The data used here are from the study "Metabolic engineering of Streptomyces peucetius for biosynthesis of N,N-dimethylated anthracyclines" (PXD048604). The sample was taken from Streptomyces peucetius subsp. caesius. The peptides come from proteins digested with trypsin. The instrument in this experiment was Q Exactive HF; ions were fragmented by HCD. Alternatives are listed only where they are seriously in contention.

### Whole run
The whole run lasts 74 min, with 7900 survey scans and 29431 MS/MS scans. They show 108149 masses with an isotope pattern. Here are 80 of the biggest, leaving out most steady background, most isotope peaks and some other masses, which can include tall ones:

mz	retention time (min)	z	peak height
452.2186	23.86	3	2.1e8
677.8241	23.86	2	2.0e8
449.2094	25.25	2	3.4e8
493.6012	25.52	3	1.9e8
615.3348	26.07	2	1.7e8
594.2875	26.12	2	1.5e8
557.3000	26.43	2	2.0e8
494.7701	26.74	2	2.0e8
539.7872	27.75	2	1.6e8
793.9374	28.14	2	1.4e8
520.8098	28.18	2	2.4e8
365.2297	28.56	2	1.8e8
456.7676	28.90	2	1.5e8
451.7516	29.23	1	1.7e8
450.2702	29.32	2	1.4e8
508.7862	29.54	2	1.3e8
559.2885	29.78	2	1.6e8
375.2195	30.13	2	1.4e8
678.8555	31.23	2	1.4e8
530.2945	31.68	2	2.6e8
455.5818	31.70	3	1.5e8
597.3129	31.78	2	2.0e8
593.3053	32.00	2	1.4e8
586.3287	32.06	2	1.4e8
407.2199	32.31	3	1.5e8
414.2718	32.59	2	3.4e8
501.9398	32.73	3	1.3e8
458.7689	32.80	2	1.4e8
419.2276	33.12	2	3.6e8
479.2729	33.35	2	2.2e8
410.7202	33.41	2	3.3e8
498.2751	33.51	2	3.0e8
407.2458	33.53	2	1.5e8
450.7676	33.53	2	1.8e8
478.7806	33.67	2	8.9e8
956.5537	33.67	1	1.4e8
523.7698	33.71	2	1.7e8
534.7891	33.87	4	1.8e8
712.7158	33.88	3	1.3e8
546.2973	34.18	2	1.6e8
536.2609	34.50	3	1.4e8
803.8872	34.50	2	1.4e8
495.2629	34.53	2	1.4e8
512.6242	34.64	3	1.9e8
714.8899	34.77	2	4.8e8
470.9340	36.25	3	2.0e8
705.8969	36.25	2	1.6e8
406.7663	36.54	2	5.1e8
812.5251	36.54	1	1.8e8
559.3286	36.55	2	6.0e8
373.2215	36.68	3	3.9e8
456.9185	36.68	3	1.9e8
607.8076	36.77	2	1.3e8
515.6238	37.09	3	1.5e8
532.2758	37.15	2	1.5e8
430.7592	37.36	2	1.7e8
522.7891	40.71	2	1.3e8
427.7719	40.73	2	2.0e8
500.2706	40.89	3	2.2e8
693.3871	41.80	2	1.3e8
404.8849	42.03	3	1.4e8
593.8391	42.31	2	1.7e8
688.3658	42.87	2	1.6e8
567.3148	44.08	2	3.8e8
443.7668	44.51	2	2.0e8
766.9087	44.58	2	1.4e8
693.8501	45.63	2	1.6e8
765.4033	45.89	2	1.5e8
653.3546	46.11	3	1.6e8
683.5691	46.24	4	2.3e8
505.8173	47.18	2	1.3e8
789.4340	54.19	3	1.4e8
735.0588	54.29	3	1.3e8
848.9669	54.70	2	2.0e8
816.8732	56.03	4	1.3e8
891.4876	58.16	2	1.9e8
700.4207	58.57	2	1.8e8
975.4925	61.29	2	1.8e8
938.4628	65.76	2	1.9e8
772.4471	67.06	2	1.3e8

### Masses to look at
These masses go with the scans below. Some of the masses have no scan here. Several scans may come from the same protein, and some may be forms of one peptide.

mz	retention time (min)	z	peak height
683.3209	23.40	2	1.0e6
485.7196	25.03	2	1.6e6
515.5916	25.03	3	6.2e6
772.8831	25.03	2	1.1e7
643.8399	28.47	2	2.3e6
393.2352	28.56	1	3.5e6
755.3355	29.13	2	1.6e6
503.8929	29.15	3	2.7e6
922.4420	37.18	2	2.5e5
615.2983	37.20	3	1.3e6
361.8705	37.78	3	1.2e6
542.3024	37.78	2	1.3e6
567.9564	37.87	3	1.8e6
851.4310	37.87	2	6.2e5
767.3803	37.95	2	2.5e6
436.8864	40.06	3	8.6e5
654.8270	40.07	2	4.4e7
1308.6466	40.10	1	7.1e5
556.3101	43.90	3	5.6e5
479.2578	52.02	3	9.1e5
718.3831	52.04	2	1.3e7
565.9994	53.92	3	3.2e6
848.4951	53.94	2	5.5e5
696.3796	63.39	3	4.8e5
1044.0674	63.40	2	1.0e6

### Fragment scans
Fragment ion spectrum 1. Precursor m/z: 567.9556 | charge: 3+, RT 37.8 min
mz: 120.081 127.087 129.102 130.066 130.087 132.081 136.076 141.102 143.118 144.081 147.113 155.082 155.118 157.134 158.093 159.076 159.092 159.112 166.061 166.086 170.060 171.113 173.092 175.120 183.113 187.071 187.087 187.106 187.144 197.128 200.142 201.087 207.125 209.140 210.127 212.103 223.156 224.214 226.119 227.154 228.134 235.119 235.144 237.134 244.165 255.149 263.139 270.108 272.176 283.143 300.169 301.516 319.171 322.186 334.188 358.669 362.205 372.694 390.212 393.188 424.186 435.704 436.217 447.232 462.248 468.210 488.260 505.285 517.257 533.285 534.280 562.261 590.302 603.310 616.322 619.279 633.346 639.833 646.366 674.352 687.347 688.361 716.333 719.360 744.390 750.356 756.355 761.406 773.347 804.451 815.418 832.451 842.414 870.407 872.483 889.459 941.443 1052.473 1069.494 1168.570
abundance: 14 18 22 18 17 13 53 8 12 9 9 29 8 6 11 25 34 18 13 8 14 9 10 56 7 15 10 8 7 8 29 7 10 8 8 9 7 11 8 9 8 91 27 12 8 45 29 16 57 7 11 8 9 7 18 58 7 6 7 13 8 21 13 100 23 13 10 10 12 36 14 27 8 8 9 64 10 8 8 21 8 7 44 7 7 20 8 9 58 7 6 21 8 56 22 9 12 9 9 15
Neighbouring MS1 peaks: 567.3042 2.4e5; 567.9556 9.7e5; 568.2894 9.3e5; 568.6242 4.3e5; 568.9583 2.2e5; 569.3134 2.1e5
Fragment ions: {"y1 +R": 175.120, "y3 +GS": 319.171, "y4 +A": 390.212, "y5 +G": 447.232, "y6 +D": 562.261, "y7 +G": 619.279, "y8 +P": 716.333, "y8^2+": 358.669, "y9 +G": 773.347, "y10 +P": 870.407, "y10^2+": 435.704, "y11 +A": 941.443, "y12 +Q": 1069.494, "y13 +V": 1168.570, "b2 +WL": 300.169, "b4 +PH": 534.280, "b5 +V": 633.346, "b6 +Q": 761.406, "b7 +A": 832.451, "y1-NH3": 158.093, "y12-NH3": 1052.473, "b6-NH3": 744.390, "b6-NH3^2+": 372.694, "b7-NH3": 815.418, "b10-H2O^2+": 533.285, "a2": 272.176, "a7": 804.451, "internal PG-CO": 127.087, "internal PG": 155.082, "internal PH-CO": 207.125, "internal HV-CO": 209.140, "internal GPG": 212.103, "internal APG": 226.119, "internal VQ": 228.134, "internal PH": 235.119, "internal HV": 237.134, "internal PGD": 270.108, "internal PHV": 334.188, "internal PGPGD": 424.186, "internal PHVQ": 462.248, "W immonium": 159.092}
Proposed peptide: WLPHVQAPGPGDGAGSR, firm, 99%

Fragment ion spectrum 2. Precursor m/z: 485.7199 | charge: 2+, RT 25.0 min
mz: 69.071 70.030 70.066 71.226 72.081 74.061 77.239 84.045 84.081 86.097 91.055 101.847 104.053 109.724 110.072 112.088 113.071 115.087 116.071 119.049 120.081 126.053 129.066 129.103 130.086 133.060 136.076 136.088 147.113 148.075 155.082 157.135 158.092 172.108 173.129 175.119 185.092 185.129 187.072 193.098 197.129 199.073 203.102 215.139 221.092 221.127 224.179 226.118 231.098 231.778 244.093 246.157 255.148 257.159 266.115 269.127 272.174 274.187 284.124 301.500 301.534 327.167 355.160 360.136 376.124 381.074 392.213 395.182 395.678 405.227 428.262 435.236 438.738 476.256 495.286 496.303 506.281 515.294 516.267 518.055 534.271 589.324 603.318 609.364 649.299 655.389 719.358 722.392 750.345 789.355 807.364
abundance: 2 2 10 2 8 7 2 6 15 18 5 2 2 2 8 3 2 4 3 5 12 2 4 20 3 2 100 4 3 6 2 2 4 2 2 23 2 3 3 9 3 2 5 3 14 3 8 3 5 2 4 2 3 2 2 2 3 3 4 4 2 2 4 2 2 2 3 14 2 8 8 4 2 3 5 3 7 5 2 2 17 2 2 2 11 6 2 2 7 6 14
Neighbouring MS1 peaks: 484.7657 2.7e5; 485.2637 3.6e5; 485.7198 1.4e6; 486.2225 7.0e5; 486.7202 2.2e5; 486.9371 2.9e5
Fragment ions: {"y1 +R": 175.119, "y2 +V": 274.187, "y3 +M": 405.227, "y4 +E": 534.271, "y5 +D": 649.299, "y6 +T": 750.345, "y7 +G": 807.364, "b2 +YG": 221.092, "y1-NH3": 158.092, "y2-NH3": 257.159, "y7-H2O": 789.355, "y7-H2O^2+": 395.182, "y7-NH3^2+": 395.678, "a2": 193.098, "V immonium": 72.081, "T immonium": 74.061, "E-H2O immonium": 84.045, "M immonium": 104.053, "R-NH3 immonium": 112.088, "Y immonium": 136.076}
Proposed peptide: YGTDEMVR, firm, 99%

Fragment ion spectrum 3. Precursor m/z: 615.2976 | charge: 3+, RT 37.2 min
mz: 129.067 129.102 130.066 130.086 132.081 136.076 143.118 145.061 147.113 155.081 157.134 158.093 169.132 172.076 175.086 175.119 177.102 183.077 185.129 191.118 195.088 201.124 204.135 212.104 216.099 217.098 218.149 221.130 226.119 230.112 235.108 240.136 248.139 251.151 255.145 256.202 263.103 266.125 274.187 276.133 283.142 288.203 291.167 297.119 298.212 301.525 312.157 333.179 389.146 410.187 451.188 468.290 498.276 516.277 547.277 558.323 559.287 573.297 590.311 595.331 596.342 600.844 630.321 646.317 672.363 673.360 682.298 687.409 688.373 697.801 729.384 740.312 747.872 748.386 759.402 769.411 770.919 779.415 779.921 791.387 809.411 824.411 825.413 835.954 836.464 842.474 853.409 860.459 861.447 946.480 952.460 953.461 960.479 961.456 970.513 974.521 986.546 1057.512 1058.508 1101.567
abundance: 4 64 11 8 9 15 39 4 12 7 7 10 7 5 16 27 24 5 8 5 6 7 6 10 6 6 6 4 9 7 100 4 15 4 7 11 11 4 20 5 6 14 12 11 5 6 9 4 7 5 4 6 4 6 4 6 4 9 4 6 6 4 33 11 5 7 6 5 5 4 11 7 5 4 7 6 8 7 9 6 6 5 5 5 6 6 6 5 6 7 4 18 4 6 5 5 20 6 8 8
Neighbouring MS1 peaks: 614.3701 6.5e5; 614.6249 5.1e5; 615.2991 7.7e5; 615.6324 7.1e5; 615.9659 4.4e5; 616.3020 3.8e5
Fragment ions: {"y1 +K": 147.113, "y2 +G": 204.135, "y3 +S": 291.167, "y5 +PQ": 516.277, "y6 +G": 573.297, "y7 +G": 630.321, "y8 +V": 729.384, "y9 +I": 842.474, "y10 +Q": 970.513, "y11 +M": 1101.567, "y16^2+": 747.872, "y17^2+ +S": 791.387, "b2 +DF": 263.103, "y1-H2O": 129.102, "y1-NH3": 130.086, "y5-H2O": 498.276, "b4-H2O": 389.146, "a2": 235.108, "internal GGP": 212.104, "internal SGA": 216.099, "internal AGH": 266.125, "internal GPQ": 283.142}
Proposed peptide: DFSGAAGHMQIVGGPQSGK, firm, 99%

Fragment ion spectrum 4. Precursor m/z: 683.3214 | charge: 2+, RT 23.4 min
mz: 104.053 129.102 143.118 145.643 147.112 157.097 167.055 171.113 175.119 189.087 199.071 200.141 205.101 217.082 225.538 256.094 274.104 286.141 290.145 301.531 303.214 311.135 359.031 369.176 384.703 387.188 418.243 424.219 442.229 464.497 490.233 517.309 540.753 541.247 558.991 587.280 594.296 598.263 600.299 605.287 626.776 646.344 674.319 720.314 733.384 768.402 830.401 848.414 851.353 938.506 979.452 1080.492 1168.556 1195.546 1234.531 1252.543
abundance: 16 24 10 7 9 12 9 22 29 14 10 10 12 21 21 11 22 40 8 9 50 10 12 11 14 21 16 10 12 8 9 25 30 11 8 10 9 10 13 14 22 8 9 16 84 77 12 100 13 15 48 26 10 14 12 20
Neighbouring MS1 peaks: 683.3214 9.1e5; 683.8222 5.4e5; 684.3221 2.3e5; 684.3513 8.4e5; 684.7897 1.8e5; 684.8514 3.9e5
Fragment ions: {"y1 +K": 147.112, "y2 +R": 303.214, "y3 +D": 418.243, "y4 +V": 517.309, "y5 +E": 646.344, "y6 +S": 733.384, "y7 +D": 848.414, "y8 +M": 979.452, "y8^2+": 490.233, "y9 +T": 1080.492, "y9^2+": 540.753, "y10 +D": 1195.546, "y10^2+": 598.263, "y11 +G": 1252.543, "y11^2+": 626.776, "b2 +LG": 171.113, "b3 +D": 286.141, "b4 +T": 387.188, "y1-H2O": 129.102, "y7-H2O": 830.401, "y11-H2O": 1234.531, "b4-H2O": 369.176, "a2": 143.118, "precursor-H2O^2+": 674.319, "internal DT-CO": 189.087, "internal DT-H2O": 199.071, "internal DT": 217.082, "internal GDT-H2O": 256.094, "internal GDT": 274.104, "M immonium": 104.053}
Proposed peptide: LGDTMDSEVDRK, firm, 99%

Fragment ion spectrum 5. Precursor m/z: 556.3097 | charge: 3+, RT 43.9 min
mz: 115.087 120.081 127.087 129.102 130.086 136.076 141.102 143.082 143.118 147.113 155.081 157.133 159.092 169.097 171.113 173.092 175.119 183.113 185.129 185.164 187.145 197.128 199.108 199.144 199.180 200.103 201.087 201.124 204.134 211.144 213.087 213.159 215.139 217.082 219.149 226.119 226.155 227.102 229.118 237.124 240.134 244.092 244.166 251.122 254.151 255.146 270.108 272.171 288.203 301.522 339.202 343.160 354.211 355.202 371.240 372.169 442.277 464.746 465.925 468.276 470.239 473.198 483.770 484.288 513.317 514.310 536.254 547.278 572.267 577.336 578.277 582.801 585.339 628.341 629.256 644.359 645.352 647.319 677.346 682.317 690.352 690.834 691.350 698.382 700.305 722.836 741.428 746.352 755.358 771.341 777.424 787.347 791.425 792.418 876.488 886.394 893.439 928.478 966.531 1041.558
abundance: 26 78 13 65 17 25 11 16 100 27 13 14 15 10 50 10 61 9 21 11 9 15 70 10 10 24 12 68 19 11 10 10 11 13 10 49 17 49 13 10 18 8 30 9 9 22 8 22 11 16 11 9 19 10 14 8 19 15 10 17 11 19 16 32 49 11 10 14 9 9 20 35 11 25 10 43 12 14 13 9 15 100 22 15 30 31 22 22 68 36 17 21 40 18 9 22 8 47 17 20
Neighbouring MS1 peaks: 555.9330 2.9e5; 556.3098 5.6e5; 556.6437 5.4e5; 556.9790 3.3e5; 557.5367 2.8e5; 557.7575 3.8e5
Fragment ions: {"y1 +R": 175.119, "y2 +P": 272.171, "y3 +V": 371.240, "y4 +A": 442.277, "y5 +A": 513.317, "y6 +M": 644.359, "y7 +F": 791.425, "y8 +H": 928.478, "y8^2+": 464.746, "y9 +L": 1041.558, "y10^2+ +K": 585.339, "y12^3+ +PE": 465.925, "b2 +GL": 171.113, "b8": 876.488, "b13^2+": 698.382, "y2-NH3": 255.146, "y3-NH3": 354.211, "b3-H2O": 254.151, "a2": 143.118, "a3": 244.166, "internal AAVP": 339.202, "F immonium": 120.081}
Proposed peptide: GLTPEKLHFMAAVPR, firm, 99%

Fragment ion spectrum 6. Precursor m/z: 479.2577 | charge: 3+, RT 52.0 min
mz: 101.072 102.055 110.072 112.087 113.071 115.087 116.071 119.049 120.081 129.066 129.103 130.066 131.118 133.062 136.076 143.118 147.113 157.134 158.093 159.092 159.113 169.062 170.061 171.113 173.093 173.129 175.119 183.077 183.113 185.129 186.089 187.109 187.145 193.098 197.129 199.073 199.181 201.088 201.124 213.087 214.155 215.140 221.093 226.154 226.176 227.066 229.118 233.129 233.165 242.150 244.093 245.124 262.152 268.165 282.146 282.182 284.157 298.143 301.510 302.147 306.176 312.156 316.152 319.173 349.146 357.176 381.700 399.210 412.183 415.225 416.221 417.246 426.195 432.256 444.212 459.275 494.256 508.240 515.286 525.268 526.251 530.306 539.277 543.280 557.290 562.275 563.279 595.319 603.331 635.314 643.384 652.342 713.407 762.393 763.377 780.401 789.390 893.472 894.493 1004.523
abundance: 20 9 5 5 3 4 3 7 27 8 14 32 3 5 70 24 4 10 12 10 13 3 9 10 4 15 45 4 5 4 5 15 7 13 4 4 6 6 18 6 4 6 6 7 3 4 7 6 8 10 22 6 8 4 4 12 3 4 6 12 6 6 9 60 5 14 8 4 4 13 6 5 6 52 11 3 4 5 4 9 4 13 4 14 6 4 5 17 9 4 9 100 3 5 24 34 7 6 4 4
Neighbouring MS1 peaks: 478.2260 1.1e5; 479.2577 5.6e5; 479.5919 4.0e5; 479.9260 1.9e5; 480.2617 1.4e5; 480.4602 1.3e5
Fragment ions: {"y1 +R": 175.119, "y2 +S": 262.152, "y3 +G": 319.173, "y4 +L": 432.256, "y5 +Y": 595.319, "y6 +G": 652.342, "y7 +Q": 780.401, "y8 +I": 893.472, "b2 +VS": 187.109, "b4 +LD": 415.225, "b5 +Q": 543.280, "b9": 1004.523, "y1-NH3": 158.093, "y2-NH3": 245.124, "y3-NH3": 302.147, "y6-NH3": 635.314, "y7-H2O": 762.393, "y7-NH3": 763.377, "y7-H2O^2+": 381.700, "b3-H2O": 282.182, "b5-H2O": 525.268, "b5-NH3": 526.251, "a2": 159.113, "a5": 515.286, "internal LG-CO": 143.118, "internal LG": 171.113, "internal SL-CO": 173.129, "internal SL-H2O": 183.113, "internal QG": 186.089, "internal GY-CO": 193.098, "internal SL": 201.124, "internal QI-CO": 214.155, "internal GY": 221.093, "internal LD": 229.118, "internal QI": 242.150, "internal DQ": 244.093, "internal SLD-H2O": 298.143, "internal SLD": 316.152, "internal LDQ": 357.176, "internal SLDQ": 444.212, "Q immonium": 101.072, "R-NH3 immonium": 112.087, "Y immonium": 136.076}
Proposed peptide: VSLDQIQGYLGSR, firm, 99%

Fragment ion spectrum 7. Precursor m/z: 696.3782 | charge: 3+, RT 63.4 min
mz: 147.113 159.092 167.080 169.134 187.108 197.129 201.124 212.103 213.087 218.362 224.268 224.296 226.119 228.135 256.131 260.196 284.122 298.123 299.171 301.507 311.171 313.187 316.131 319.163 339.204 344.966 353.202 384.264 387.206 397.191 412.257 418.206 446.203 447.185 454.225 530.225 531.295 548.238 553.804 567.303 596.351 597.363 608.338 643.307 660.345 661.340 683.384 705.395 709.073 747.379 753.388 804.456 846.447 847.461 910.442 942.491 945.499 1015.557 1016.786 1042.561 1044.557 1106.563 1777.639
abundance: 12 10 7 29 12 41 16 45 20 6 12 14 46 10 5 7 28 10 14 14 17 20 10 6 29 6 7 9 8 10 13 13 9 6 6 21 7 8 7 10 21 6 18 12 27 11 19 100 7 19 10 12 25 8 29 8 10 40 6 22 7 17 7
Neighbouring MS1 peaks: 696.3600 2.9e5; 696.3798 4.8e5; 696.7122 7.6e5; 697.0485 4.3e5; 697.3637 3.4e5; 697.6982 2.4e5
Fragment ions: {"y1 +K": 147.113, "y2 +L": 260.196, "y6": 608.338, "y7 +P": 705.395, "y7^2+": 353.202, "y8 +V": 804.456, "y10 +PN": 1015.557, "b4": 313.187, "b5 +V": 412.257, "a5": 384.264, "internal PDA": 284.122, "internal PNV": 311.171, "internal PGSGF": 446.203, "internal PDAY": 447.185, "internal PDAYT": 548.238}
Proposed peptide: AAIGVPDAYTLPNVPGSGFLK, good, 90%
Another precursor seems to contribute: DLPQLPMSVPVYSPIM(ox)QR (3+), giving y5 660.345, y6 747.379, y7 910.442, y9 1106.563

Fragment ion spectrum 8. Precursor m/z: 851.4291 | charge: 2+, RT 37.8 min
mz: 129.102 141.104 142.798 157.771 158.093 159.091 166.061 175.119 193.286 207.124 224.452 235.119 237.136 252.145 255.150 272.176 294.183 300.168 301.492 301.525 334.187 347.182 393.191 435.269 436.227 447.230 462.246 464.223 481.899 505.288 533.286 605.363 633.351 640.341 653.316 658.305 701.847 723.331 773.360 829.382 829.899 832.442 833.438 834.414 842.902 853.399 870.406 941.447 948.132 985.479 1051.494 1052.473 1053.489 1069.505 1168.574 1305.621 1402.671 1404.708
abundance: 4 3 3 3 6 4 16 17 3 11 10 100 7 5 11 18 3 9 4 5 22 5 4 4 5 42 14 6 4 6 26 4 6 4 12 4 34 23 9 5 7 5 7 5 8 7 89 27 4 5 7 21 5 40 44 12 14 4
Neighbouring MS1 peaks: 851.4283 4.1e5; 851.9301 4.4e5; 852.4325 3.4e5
Same neutral mass as scan 1, in a different charge state and at about the same time. Recurring here: scan 1's b7, y1, y5, y9, y10, y11, y12 and y13.
Fragment ions: {"y1 +R": 175.119, "y5": 447.230, "y9": 773.360, "y10 +P": 870.406, "y11 +A": 941.447, "y12 +Q": 1069.505, "y13 +V": 1168.574, "y14 +H": 1305.621, "y14^2+": 653.316, "y15 +P": 1402.671, "y15^2+": 701.847, "b2 +WL": 300.168, "b5 +PHV": 633.351, "b7 +QA": 832.442, "y1-NH3": 158.093, "y12-H2O": 1051.494, "y12-NH3": 1052.473, "b10-H2O^2+": 533.286, "a2": 272.176, "precursor-NH3^2+": 842.902, "internal PH-CO": 207.124, "internal PH": 235.119, "internal HV": 237.136, "internal PHV": 334.187, "internal PHVQ": 462.246, "W immonium": 159.091}
Proposed peptide: WLPHVQAPGPGDGAGSR, firm, 99%

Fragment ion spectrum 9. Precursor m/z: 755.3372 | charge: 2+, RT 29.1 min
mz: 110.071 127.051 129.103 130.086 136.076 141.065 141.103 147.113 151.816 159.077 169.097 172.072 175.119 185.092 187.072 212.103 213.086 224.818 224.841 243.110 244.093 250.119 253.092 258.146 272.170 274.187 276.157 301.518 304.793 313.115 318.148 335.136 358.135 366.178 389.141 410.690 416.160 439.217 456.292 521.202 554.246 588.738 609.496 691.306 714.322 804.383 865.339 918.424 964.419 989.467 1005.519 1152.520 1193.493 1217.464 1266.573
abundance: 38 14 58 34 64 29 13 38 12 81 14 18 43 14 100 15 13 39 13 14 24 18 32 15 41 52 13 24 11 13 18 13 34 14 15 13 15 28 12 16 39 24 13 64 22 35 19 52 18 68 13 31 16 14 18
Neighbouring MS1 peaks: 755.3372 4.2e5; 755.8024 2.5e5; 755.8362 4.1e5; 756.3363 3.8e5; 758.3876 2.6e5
Fragment ions: {"y1 +K": 147.113, "y2 +E": 276.157, "y3 +Y": 439.217, "y4 +D": 554.246, "y5 +H": 691.306, "y6 +I": 804.383, "y7 +N": 918.424, "y8 +A": 989.467, "y9 +Y": 1152.520, "y10 +N": 1266.573, "b2 +DA": 187.072, "b3 +G": 244.093, "b4 +N": 358.135, "b5 +Y": 521.202, "y1-H2O": 129.103, "y1-NH3": 130.086, "y2-H2O": 258.146, "b11-NH3": 1217.464, "a2": 159.077, "internal GN": 172.072, "internal AGN": 243.110, "internal HD": 253.092, "internal GNY": 335.136, "internal IHD": 366.178, "H immonium": 110.071, "Y immonium": 136.076}
Proposed peptide: DAGNYANIHDYEK, firm, 99%

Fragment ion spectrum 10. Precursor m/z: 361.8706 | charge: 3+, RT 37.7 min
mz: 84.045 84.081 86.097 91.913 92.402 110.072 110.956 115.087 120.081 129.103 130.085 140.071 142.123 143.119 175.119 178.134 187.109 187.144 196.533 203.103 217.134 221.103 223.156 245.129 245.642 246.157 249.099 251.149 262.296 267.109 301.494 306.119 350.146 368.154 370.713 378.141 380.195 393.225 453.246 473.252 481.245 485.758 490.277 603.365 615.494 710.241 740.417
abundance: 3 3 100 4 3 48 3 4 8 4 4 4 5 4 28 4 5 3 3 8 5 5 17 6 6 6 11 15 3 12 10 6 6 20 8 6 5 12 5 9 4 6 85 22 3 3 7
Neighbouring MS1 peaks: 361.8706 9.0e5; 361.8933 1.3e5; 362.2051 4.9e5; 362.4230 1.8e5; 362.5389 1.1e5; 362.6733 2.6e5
Fragment ions: {"y1 +R": 175.119, "y2 +A": 246.157, "y3 +F": 393.225, "y4 +P": 490.277, "y4^2+": 245.642, "y5 +L": 603.365, "y6 +H": 740.417, "y6^2+": 370.713, "y8^2+ +TE": 485.758, "b4": 481.245, "y4-NH3": 473.252, "a2": 187.144, "a4": 453.246, "internal PF-CO": 217.134, "internal HL-CO": 223.156, "internal PF": 245.129, "internal EH-H2O": 249.099, "internal HL": 251.149, "internal EH": 267.109, "internal TEH-H2O": 350.146, "internal TEH": 368.154, "internal EHL": 380.195, "E-H2O immonium": 84.045, "L/I immonium": 86.097, "H immonium": 110.072, "F immonium": 120.081}
Proposed peptide: LTEHLPFAR, firm, 99%

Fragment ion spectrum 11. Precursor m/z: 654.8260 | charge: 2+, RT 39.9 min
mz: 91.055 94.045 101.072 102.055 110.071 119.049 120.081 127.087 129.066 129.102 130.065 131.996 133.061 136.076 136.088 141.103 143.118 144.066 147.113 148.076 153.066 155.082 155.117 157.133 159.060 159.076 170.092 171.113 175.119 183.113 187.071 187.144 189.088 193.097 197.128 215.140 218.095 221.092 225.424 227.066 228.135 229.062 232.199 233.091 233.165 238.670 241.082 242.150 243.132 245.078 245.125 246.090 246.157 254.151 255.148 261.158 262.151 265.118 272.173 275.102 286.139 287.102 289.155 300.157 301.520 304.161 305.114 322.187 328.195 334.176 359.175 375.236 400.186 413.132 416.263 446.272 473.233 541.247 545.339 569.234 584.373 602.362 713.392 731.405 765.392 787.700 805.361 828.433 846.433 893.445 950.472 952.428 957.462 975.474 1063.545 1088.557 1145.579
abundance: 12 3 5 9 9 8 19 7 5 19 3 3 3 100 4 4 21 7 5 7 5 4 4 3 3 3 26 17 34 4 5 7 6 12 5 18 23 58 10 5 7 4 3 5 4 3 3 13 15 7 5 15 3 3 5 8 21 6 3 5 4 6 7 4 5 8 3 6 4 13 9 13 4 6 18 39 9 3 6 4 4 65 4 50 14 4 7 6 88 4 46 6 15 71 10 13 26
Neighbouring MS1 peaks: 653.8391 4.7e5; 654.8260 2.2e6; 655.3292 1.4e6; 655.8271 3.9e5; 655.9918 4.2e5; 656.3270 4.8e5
Fragment ions: {"y1 +R": 175.119, "y2 +S": 262.151, "y3 +L": 375.236, "y4 +A": 446.272, "y5 +V": 545.339, "y6 +G": 602.362, "y7 +E": 731.405, "y8 +D": 846.433, "y9 +E": 975.474, "y10 +L": 1088.557, "y11 +G": 1145.579, "b2 +YG": 221.092, "b3 +L": 334.176, "y2-NH3": 245.125, "y7-H2O": 713.392, "y9-H2O": 957.462, "a2": 193.097, "internal GL-CO": 143.118, "internal EG-CO": 159.076, "internal GL": 171.113, "internal EG": 187.071, "internal LE-CO": 215.140, "internal ED-H2O": 227.066, "internal GVA": 228.135, "internal LE": 243.132, "internal ED": 245.078, "internal EGV": 286.139, "internal GLE": 300.157, "E immonium": 102.055, "Y immonium": 136.076}
Proposed peptide: YGLEDEGVALSR, firm, 99%

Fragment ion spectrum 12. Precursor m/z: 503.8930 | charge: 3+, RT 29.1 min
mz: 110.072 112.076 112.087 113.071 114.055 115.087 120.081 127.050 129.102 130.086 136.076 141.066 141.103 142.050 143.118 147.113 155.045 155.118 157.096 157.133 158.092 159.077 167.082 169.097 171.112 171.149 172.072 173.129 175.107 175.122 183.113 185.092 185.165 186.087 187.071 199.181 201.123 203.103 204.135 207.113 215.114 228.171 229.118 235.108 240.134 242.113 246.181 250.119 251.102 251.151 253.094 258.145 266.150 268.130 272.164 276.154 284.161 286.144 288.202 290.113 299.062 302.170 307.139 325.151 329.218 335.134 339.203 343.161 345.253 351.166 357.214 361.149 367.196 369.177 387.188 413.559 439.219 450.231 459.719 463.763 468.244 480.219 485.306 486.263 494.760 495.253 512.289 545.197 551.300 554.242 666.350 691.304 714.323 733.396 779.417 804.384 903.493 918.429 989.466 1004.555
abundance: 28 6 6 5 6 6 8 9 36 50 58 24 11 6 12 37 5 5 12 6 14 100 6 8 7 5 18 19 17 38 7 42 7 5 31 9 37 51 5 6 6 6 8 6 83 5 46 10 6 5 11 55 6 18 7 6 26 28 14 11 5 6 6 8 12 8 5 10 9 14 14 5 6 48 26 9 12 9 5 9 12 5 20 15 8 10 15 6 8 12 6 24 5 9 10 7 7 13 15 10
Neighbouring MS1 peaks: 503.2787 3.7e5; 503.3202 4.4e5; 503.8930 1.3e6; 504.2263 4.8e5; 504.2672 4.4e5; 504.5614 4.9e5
The same neutral mass as scan 9, at another charge and at about the same time. Shared peaks include that scan's y1, y2, y3, y4, y5, y6, y7 and y8.
Fragment ions: {"y1 +K": 147.113, "y2 +E": 276.154, "y3 +Y": 439.219, "y4 +D": 554.242, "y5 +H": 691.304, "y6 +I": 804.384, "y7 +N": 918.429, "y7^2+": 459.719, "y8 +A": 989.466, "b2 +DA": 187.071, "y1-H2O": 129.102, "y1-NH3": 130.086, "y2-H2O": 258.145, "a2": 159.077, "internal GNY": 335.134, "internal NIHD": 480.219, "internal HDYE": 545.197, "H immonium": 110.072, "Y immonium": 136.076}
Proposed peptide: DAGNYANIHDYEK, firm, 99%

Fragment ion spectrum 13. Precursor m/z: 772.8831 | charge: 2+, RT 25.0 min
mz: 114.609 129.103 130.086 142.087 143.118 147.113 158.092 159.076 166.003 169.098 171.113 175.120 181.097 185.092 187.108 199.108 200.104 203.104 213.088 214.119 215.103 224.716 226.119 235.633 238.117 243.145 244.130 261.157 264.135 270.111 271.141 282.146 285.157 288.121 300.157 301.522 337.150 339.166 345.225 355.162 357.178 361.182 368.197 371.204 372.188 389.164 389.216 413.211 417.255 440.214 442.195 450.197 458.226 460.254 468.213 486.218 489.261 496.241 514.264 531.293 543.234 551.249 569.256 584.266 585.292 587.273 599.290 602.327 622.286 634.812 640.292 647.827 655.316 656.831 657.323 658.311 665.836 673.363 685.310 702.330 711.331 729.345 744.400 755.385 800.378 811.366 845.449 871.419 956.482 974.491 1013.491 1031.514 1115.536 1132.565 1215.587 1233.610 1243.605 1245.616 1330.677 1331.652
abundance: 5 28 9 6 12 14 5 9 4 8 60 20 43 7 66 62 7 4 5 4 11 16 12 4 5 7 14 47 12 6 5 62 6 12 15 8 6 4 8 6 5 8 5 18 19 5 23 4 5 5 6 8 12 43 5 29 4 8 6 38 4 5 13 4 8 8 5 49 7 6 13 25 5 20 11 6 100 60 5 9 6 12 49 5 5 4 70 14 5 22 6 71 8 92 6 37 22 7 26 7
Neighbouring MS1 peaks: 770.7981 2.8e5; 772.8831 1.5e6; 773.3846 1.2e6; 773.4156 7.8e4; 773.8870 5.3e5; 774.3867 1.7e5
Fragment ions: {"y1 +K": 147.113, "y2 +N": 261.157, "y3 +Q": 389.216, "y4 +A": 460.254, "y5 +A": 531.293, "y6 +A": 602.327, "y7 +A": 673.363, "y8 +A": 744.400, "y9 +T": 845.449, "y10 +E": 974.491, "y11 +G": 1031.514, "y12 +T": 1132.565, "y13 +T": 1233.610, "y14^2+ +P": 665.836, "b2 +DV": 215.103, "y1-H2O": 129.103, "y1-NH3": 130.086, "y2-H2O": 243.145, "y2-NH3": 244.130, "y3-H2O": 371.204, "y3-NH3": 372.188, "y5-NH3": 514.264, "y10-H2O": 956.482, "y12-NH3": 1115.536, "y14-H2O^2+": 656.831, "y14-NH3^2+": 657.323, "b5-H2O": 496.241, "a2": 187.108, "internal TG": 159.076, "internal PT-CO": 171.113, "internal PT-H2O": 181.097, "internal TT-H2O": 185.092, "internal PT": 199.108, "internal AQ": 200.104, "internal TT": 203.104, "internal AAA": 214.119, "internal TGE-H2O": 270.111, "internal AAQ": 271.141, "internal PTT-H2O": 282.146, "internal AAAA": 285.157, "internal TGE": 288.121, "internal PTT": 300.157, "internal PTTG": 357.178, "internal PTTGE": 486.218}
Proposed peptide: DVPTTGETAAAAAQNK, firm, 99%

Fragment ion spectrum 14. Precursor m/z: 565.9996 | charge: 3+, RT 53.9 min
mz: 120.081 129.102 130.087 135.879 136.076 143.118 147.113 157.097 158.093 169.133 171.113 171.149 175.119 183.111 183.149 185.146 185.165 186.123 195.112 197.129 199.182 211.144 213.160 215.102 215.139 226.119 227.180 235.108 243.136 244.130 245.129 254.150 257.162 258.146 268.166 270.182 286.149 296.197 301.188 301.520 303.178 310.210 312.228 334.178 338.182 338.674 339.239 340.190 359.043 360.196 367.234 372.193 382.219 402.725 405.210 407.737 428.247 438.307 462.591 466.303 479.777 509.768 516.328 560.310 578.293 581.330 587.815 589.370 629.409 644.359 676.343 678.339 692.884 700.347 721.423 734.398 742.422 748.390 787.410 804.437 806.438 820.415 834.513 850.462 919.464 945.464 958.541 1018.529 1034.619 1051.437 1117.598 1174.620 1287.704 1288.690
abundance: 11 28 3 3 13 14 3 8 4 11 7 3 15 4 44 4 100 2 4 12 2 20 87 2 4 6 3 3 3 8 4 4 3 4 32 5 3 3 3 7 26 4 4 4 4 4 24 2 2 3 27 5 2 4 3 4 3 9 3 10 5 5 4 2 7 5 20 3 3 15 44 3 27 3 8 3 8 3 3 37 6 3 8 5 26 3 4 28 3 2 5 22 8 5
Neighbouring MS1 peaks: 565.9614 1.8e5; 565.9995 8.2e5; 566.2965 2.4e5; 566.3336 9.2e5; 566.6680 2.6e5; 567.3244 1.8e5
Fragment ions: {"y1 +R": 175.119, "y2 +Q": 303.178, "y5 +PFE": 676.343, "y5^2+": 338.674, "y6 +K": 804.437, "y6^2+": 402.725, "y7 +D": 919.464, "y8 +V": 1018.529, "y8^2+": 509.768, "y9 +V": 1117.598, "y10 +G": 1174.620, "y10^2+": 587.815, "y11 +L": 1287.704, "y11^2+": 644.359, "y12^2+ +P": 692.884, "y13^2+ +V": 742.422, "b2 +LV": 213.160, "b3 +V": 312.228, "y1-NH3": 158.093, "y2-NH3": 286.149, "y6-NH3": 787.410, "a2": 185.165, "internal GV-CO": 129.102, "internal LG-CO": 143.118, "internal GV": 157.097, "internal VP-CO": 169.133, "internal LG": 171.113, "internal PL-CO": 183.149, "internal VP": 197.129, "internal PL": 211.144, "internal VD": 215.102, "internal DK": 244.130, "internal PF": 245.129, "internal PLG": 268.166, "internal LGV": 270.182, "internal VVP": 296.197, "internal VPLG": 367.234, "internal PLGVV": 466.303, "internal PLGVVD": 581.330, "F immonium": 120.081}
Proposed peptide: LVVPLGVVDKPFEQR, firm, 99%

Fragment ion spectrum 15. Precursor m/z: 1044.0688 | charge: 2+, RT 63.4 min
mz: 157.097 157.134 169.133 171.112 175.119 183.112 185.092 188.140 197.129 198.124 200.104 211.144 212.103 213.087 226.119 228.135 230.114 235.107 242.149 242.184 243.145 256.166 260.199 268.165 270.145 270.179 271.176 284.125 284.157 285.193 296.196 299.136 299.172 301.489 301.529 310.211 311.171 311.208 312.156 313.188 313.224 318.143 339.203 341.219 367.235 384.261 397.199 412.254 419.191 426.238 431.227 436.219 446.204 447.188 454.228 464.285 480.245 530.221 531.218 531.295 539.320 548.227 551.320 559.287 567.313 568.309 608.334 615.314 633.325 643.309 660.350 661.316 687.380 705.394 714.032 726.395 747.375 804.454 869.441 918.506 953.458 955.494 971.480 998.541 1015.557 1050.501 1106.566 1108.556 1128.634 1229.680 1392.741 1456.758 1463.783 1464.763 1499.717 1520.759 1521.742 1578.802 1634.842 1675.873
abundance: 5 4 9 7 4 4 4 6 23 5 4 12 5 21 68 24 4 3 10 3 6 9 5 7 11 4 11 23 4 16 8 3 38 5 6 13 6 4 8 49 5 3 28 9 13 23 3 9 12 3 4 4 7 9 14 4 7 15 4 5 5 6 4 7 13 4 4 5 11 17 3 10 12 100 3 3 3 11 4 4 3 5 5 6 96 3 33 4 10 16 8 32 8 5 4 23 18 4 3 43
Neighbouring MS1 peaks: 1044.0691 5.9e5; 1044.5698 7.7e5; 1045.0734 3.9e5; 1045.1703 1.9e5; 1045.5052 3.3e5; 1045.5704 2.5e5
Same neutral mass as scan 7, at another charge and at about the same time. Recurring here: scan 7's b4, b5, y2, y6, y7, y8 and y10.
Fragment ions: {"y2 +LK": 260.199, "y4 +GF": 464.285, "y5 +S": 551.320, "y6 +G": 608.334, "y7 +P": 705.394, "y8 +V": 804.454, "y9 +N": 918.506, "y10 +P": 1015.557, "y11 +L": 1128.634, "y12 +T": 1229.680, "y13 +Y": 1392.741, "y14 +A": 1463.783, "y15 +D": 1578.802, "y16 +P": 1675.873, "b3 +AAI": 256.166, "b4 +G": 313.188, "b5 +V": 412.254, "y2-H2O": 242.184, "y7-H2O": 687.380, "y10-NH3": 998.541, "a4": 285.193, "a5": 384.261, "internal AIG": 242.149, "internal IGV": 270.179, "internal PDA": 284.125, "internal PGSG": 299.136, "internal PNV": 311.171, "internal VPD": 312.156, "internal AIGV": 341.219, "internal IGVP": 367.235, "internal PGSGF": 446.204, "internal PDAY": 447.188, "internal PGSGFL": 559.287, "internal PDAYTL": 661.316}
Proposed peptide: AAIGVPDAYTLPNVPGSGFLK, firm, 99%

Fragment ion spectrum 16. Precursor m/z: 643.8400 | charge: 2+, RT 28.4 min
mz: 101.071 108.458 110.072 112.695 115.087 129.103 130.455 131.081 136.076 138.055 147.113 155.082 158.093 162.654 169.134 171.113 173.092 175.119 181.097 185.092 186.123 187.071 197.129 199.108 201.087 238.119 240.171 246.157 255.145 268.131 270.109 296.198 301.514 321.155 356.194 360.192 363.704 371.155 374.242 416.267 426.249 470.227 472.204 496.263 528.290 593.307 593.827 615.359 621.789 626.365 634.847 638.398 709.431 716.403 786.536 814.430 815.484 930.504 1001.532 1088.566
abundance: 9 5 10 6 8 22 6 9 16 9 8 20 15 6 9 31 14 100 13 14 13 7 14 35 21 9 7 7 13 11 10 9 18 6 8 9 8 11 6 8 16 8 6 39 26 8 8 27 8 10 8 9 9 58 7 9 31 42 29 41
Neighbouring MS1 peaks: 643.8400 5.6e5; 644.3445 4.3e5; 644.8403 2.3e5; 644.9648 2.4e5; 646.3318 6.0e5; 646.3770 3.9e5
Fragment ions: {"y1 +R": 175.119, "y3 +QL": 416.267, "y5 +AQ": 615.359, "y6 +T": 716.403, "y7 +V": 815.484, "y8 +D": 930.504, "y9 +A": 1001.532, "y10 +S": 1088.566, "y11^2+ +P": 593.307, "b2 +TP": 199.108, "b5 +SAD": 472.204, "y1-NH3": 158.093, "b2-H2O": 181.097, "b3-H2O": 268.131, "a2": 171.113, "internal TA-H2O": 155.082, "internal TA": 173.092, "internal PS": 185.092, "internal AD": 187.071, "internal PSAD": 371.155, "internal PSADV": 470.227, "Q immonium": 101.071}
Proposed peptide: TPSADVTAQQLR, firm, 99%

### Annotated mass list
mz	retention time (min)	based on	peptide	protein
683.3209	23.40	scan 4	LGDTMDSEVDRK	eccCa
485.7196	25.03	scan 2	YGTDEMVR	eccCa
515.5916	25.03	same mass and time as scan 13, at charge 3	DVPTTGETAAAAAQNK	-
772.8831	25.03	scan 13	DVPTTGETAAAAAQNK	-
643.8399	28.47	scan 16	TPSADVTAQQLR	eccCa
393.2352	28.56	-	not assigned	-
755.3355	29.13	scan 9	DAGNYANIHDYEK	eccCa
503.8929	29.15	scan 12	DAGNYANIHDYEK	eccCa
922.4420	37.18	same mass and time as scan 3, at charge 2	DFSGAAGHMQIVGGPQSGK	eccCa
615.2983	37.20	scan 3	DFSGAAGHMQIVGGPQSGK	eccCa
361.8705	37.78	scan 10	LTEHLPFAR	eccCa
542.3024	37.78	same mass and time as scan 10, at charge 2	LTEHLPFAR	eccCa
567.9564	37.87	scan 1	WLPHVQAPGPGDGAGSR	eccCa
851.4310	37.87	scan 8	WLPHVQAPGPGDGAGSR	eccCa
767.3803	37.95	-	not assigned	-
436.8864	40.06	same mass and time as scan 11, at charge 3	YGLEDEGVALSR	-
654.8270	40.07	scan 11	YGLEDEGVALSR	-
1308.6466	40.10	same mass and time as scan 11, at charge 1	YGLEDEGVALSR	-
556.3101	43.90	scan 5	GLTPEKLHFMAAVPR	eccCa
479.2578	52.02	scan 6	VSLDQIQGYLGSR	glyQS
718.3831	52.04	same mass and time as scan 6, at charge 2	VSLDQIQGYLGSR	glyQS
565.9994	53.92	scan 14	LVVPLGVVDKPFEQR	eccCa
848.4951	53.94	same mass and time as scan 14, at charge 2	LVVPLGVVDKPFEQR	eccCa
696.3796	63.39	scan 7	AAIGVPDAYTLPNVPGSGFLK	eccCa
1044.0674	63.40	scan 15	AAIGVPDAYTLPNVPGSGFLK	eccCa

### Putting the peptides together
- Scans 1, 2, 3, 4, 5, 7, 8, 9, 10, 12, 14, 15 and 16: 10 peptides of Type VII secretion protein EccCa (eccCa, A0ABY6ID25). These scans cover residues 260-276, 555-567, 651-679, 800-814, 821-839, 1001-1012, 1025-1039, 1192-1203 and 1234-1242 of its 1322 residues.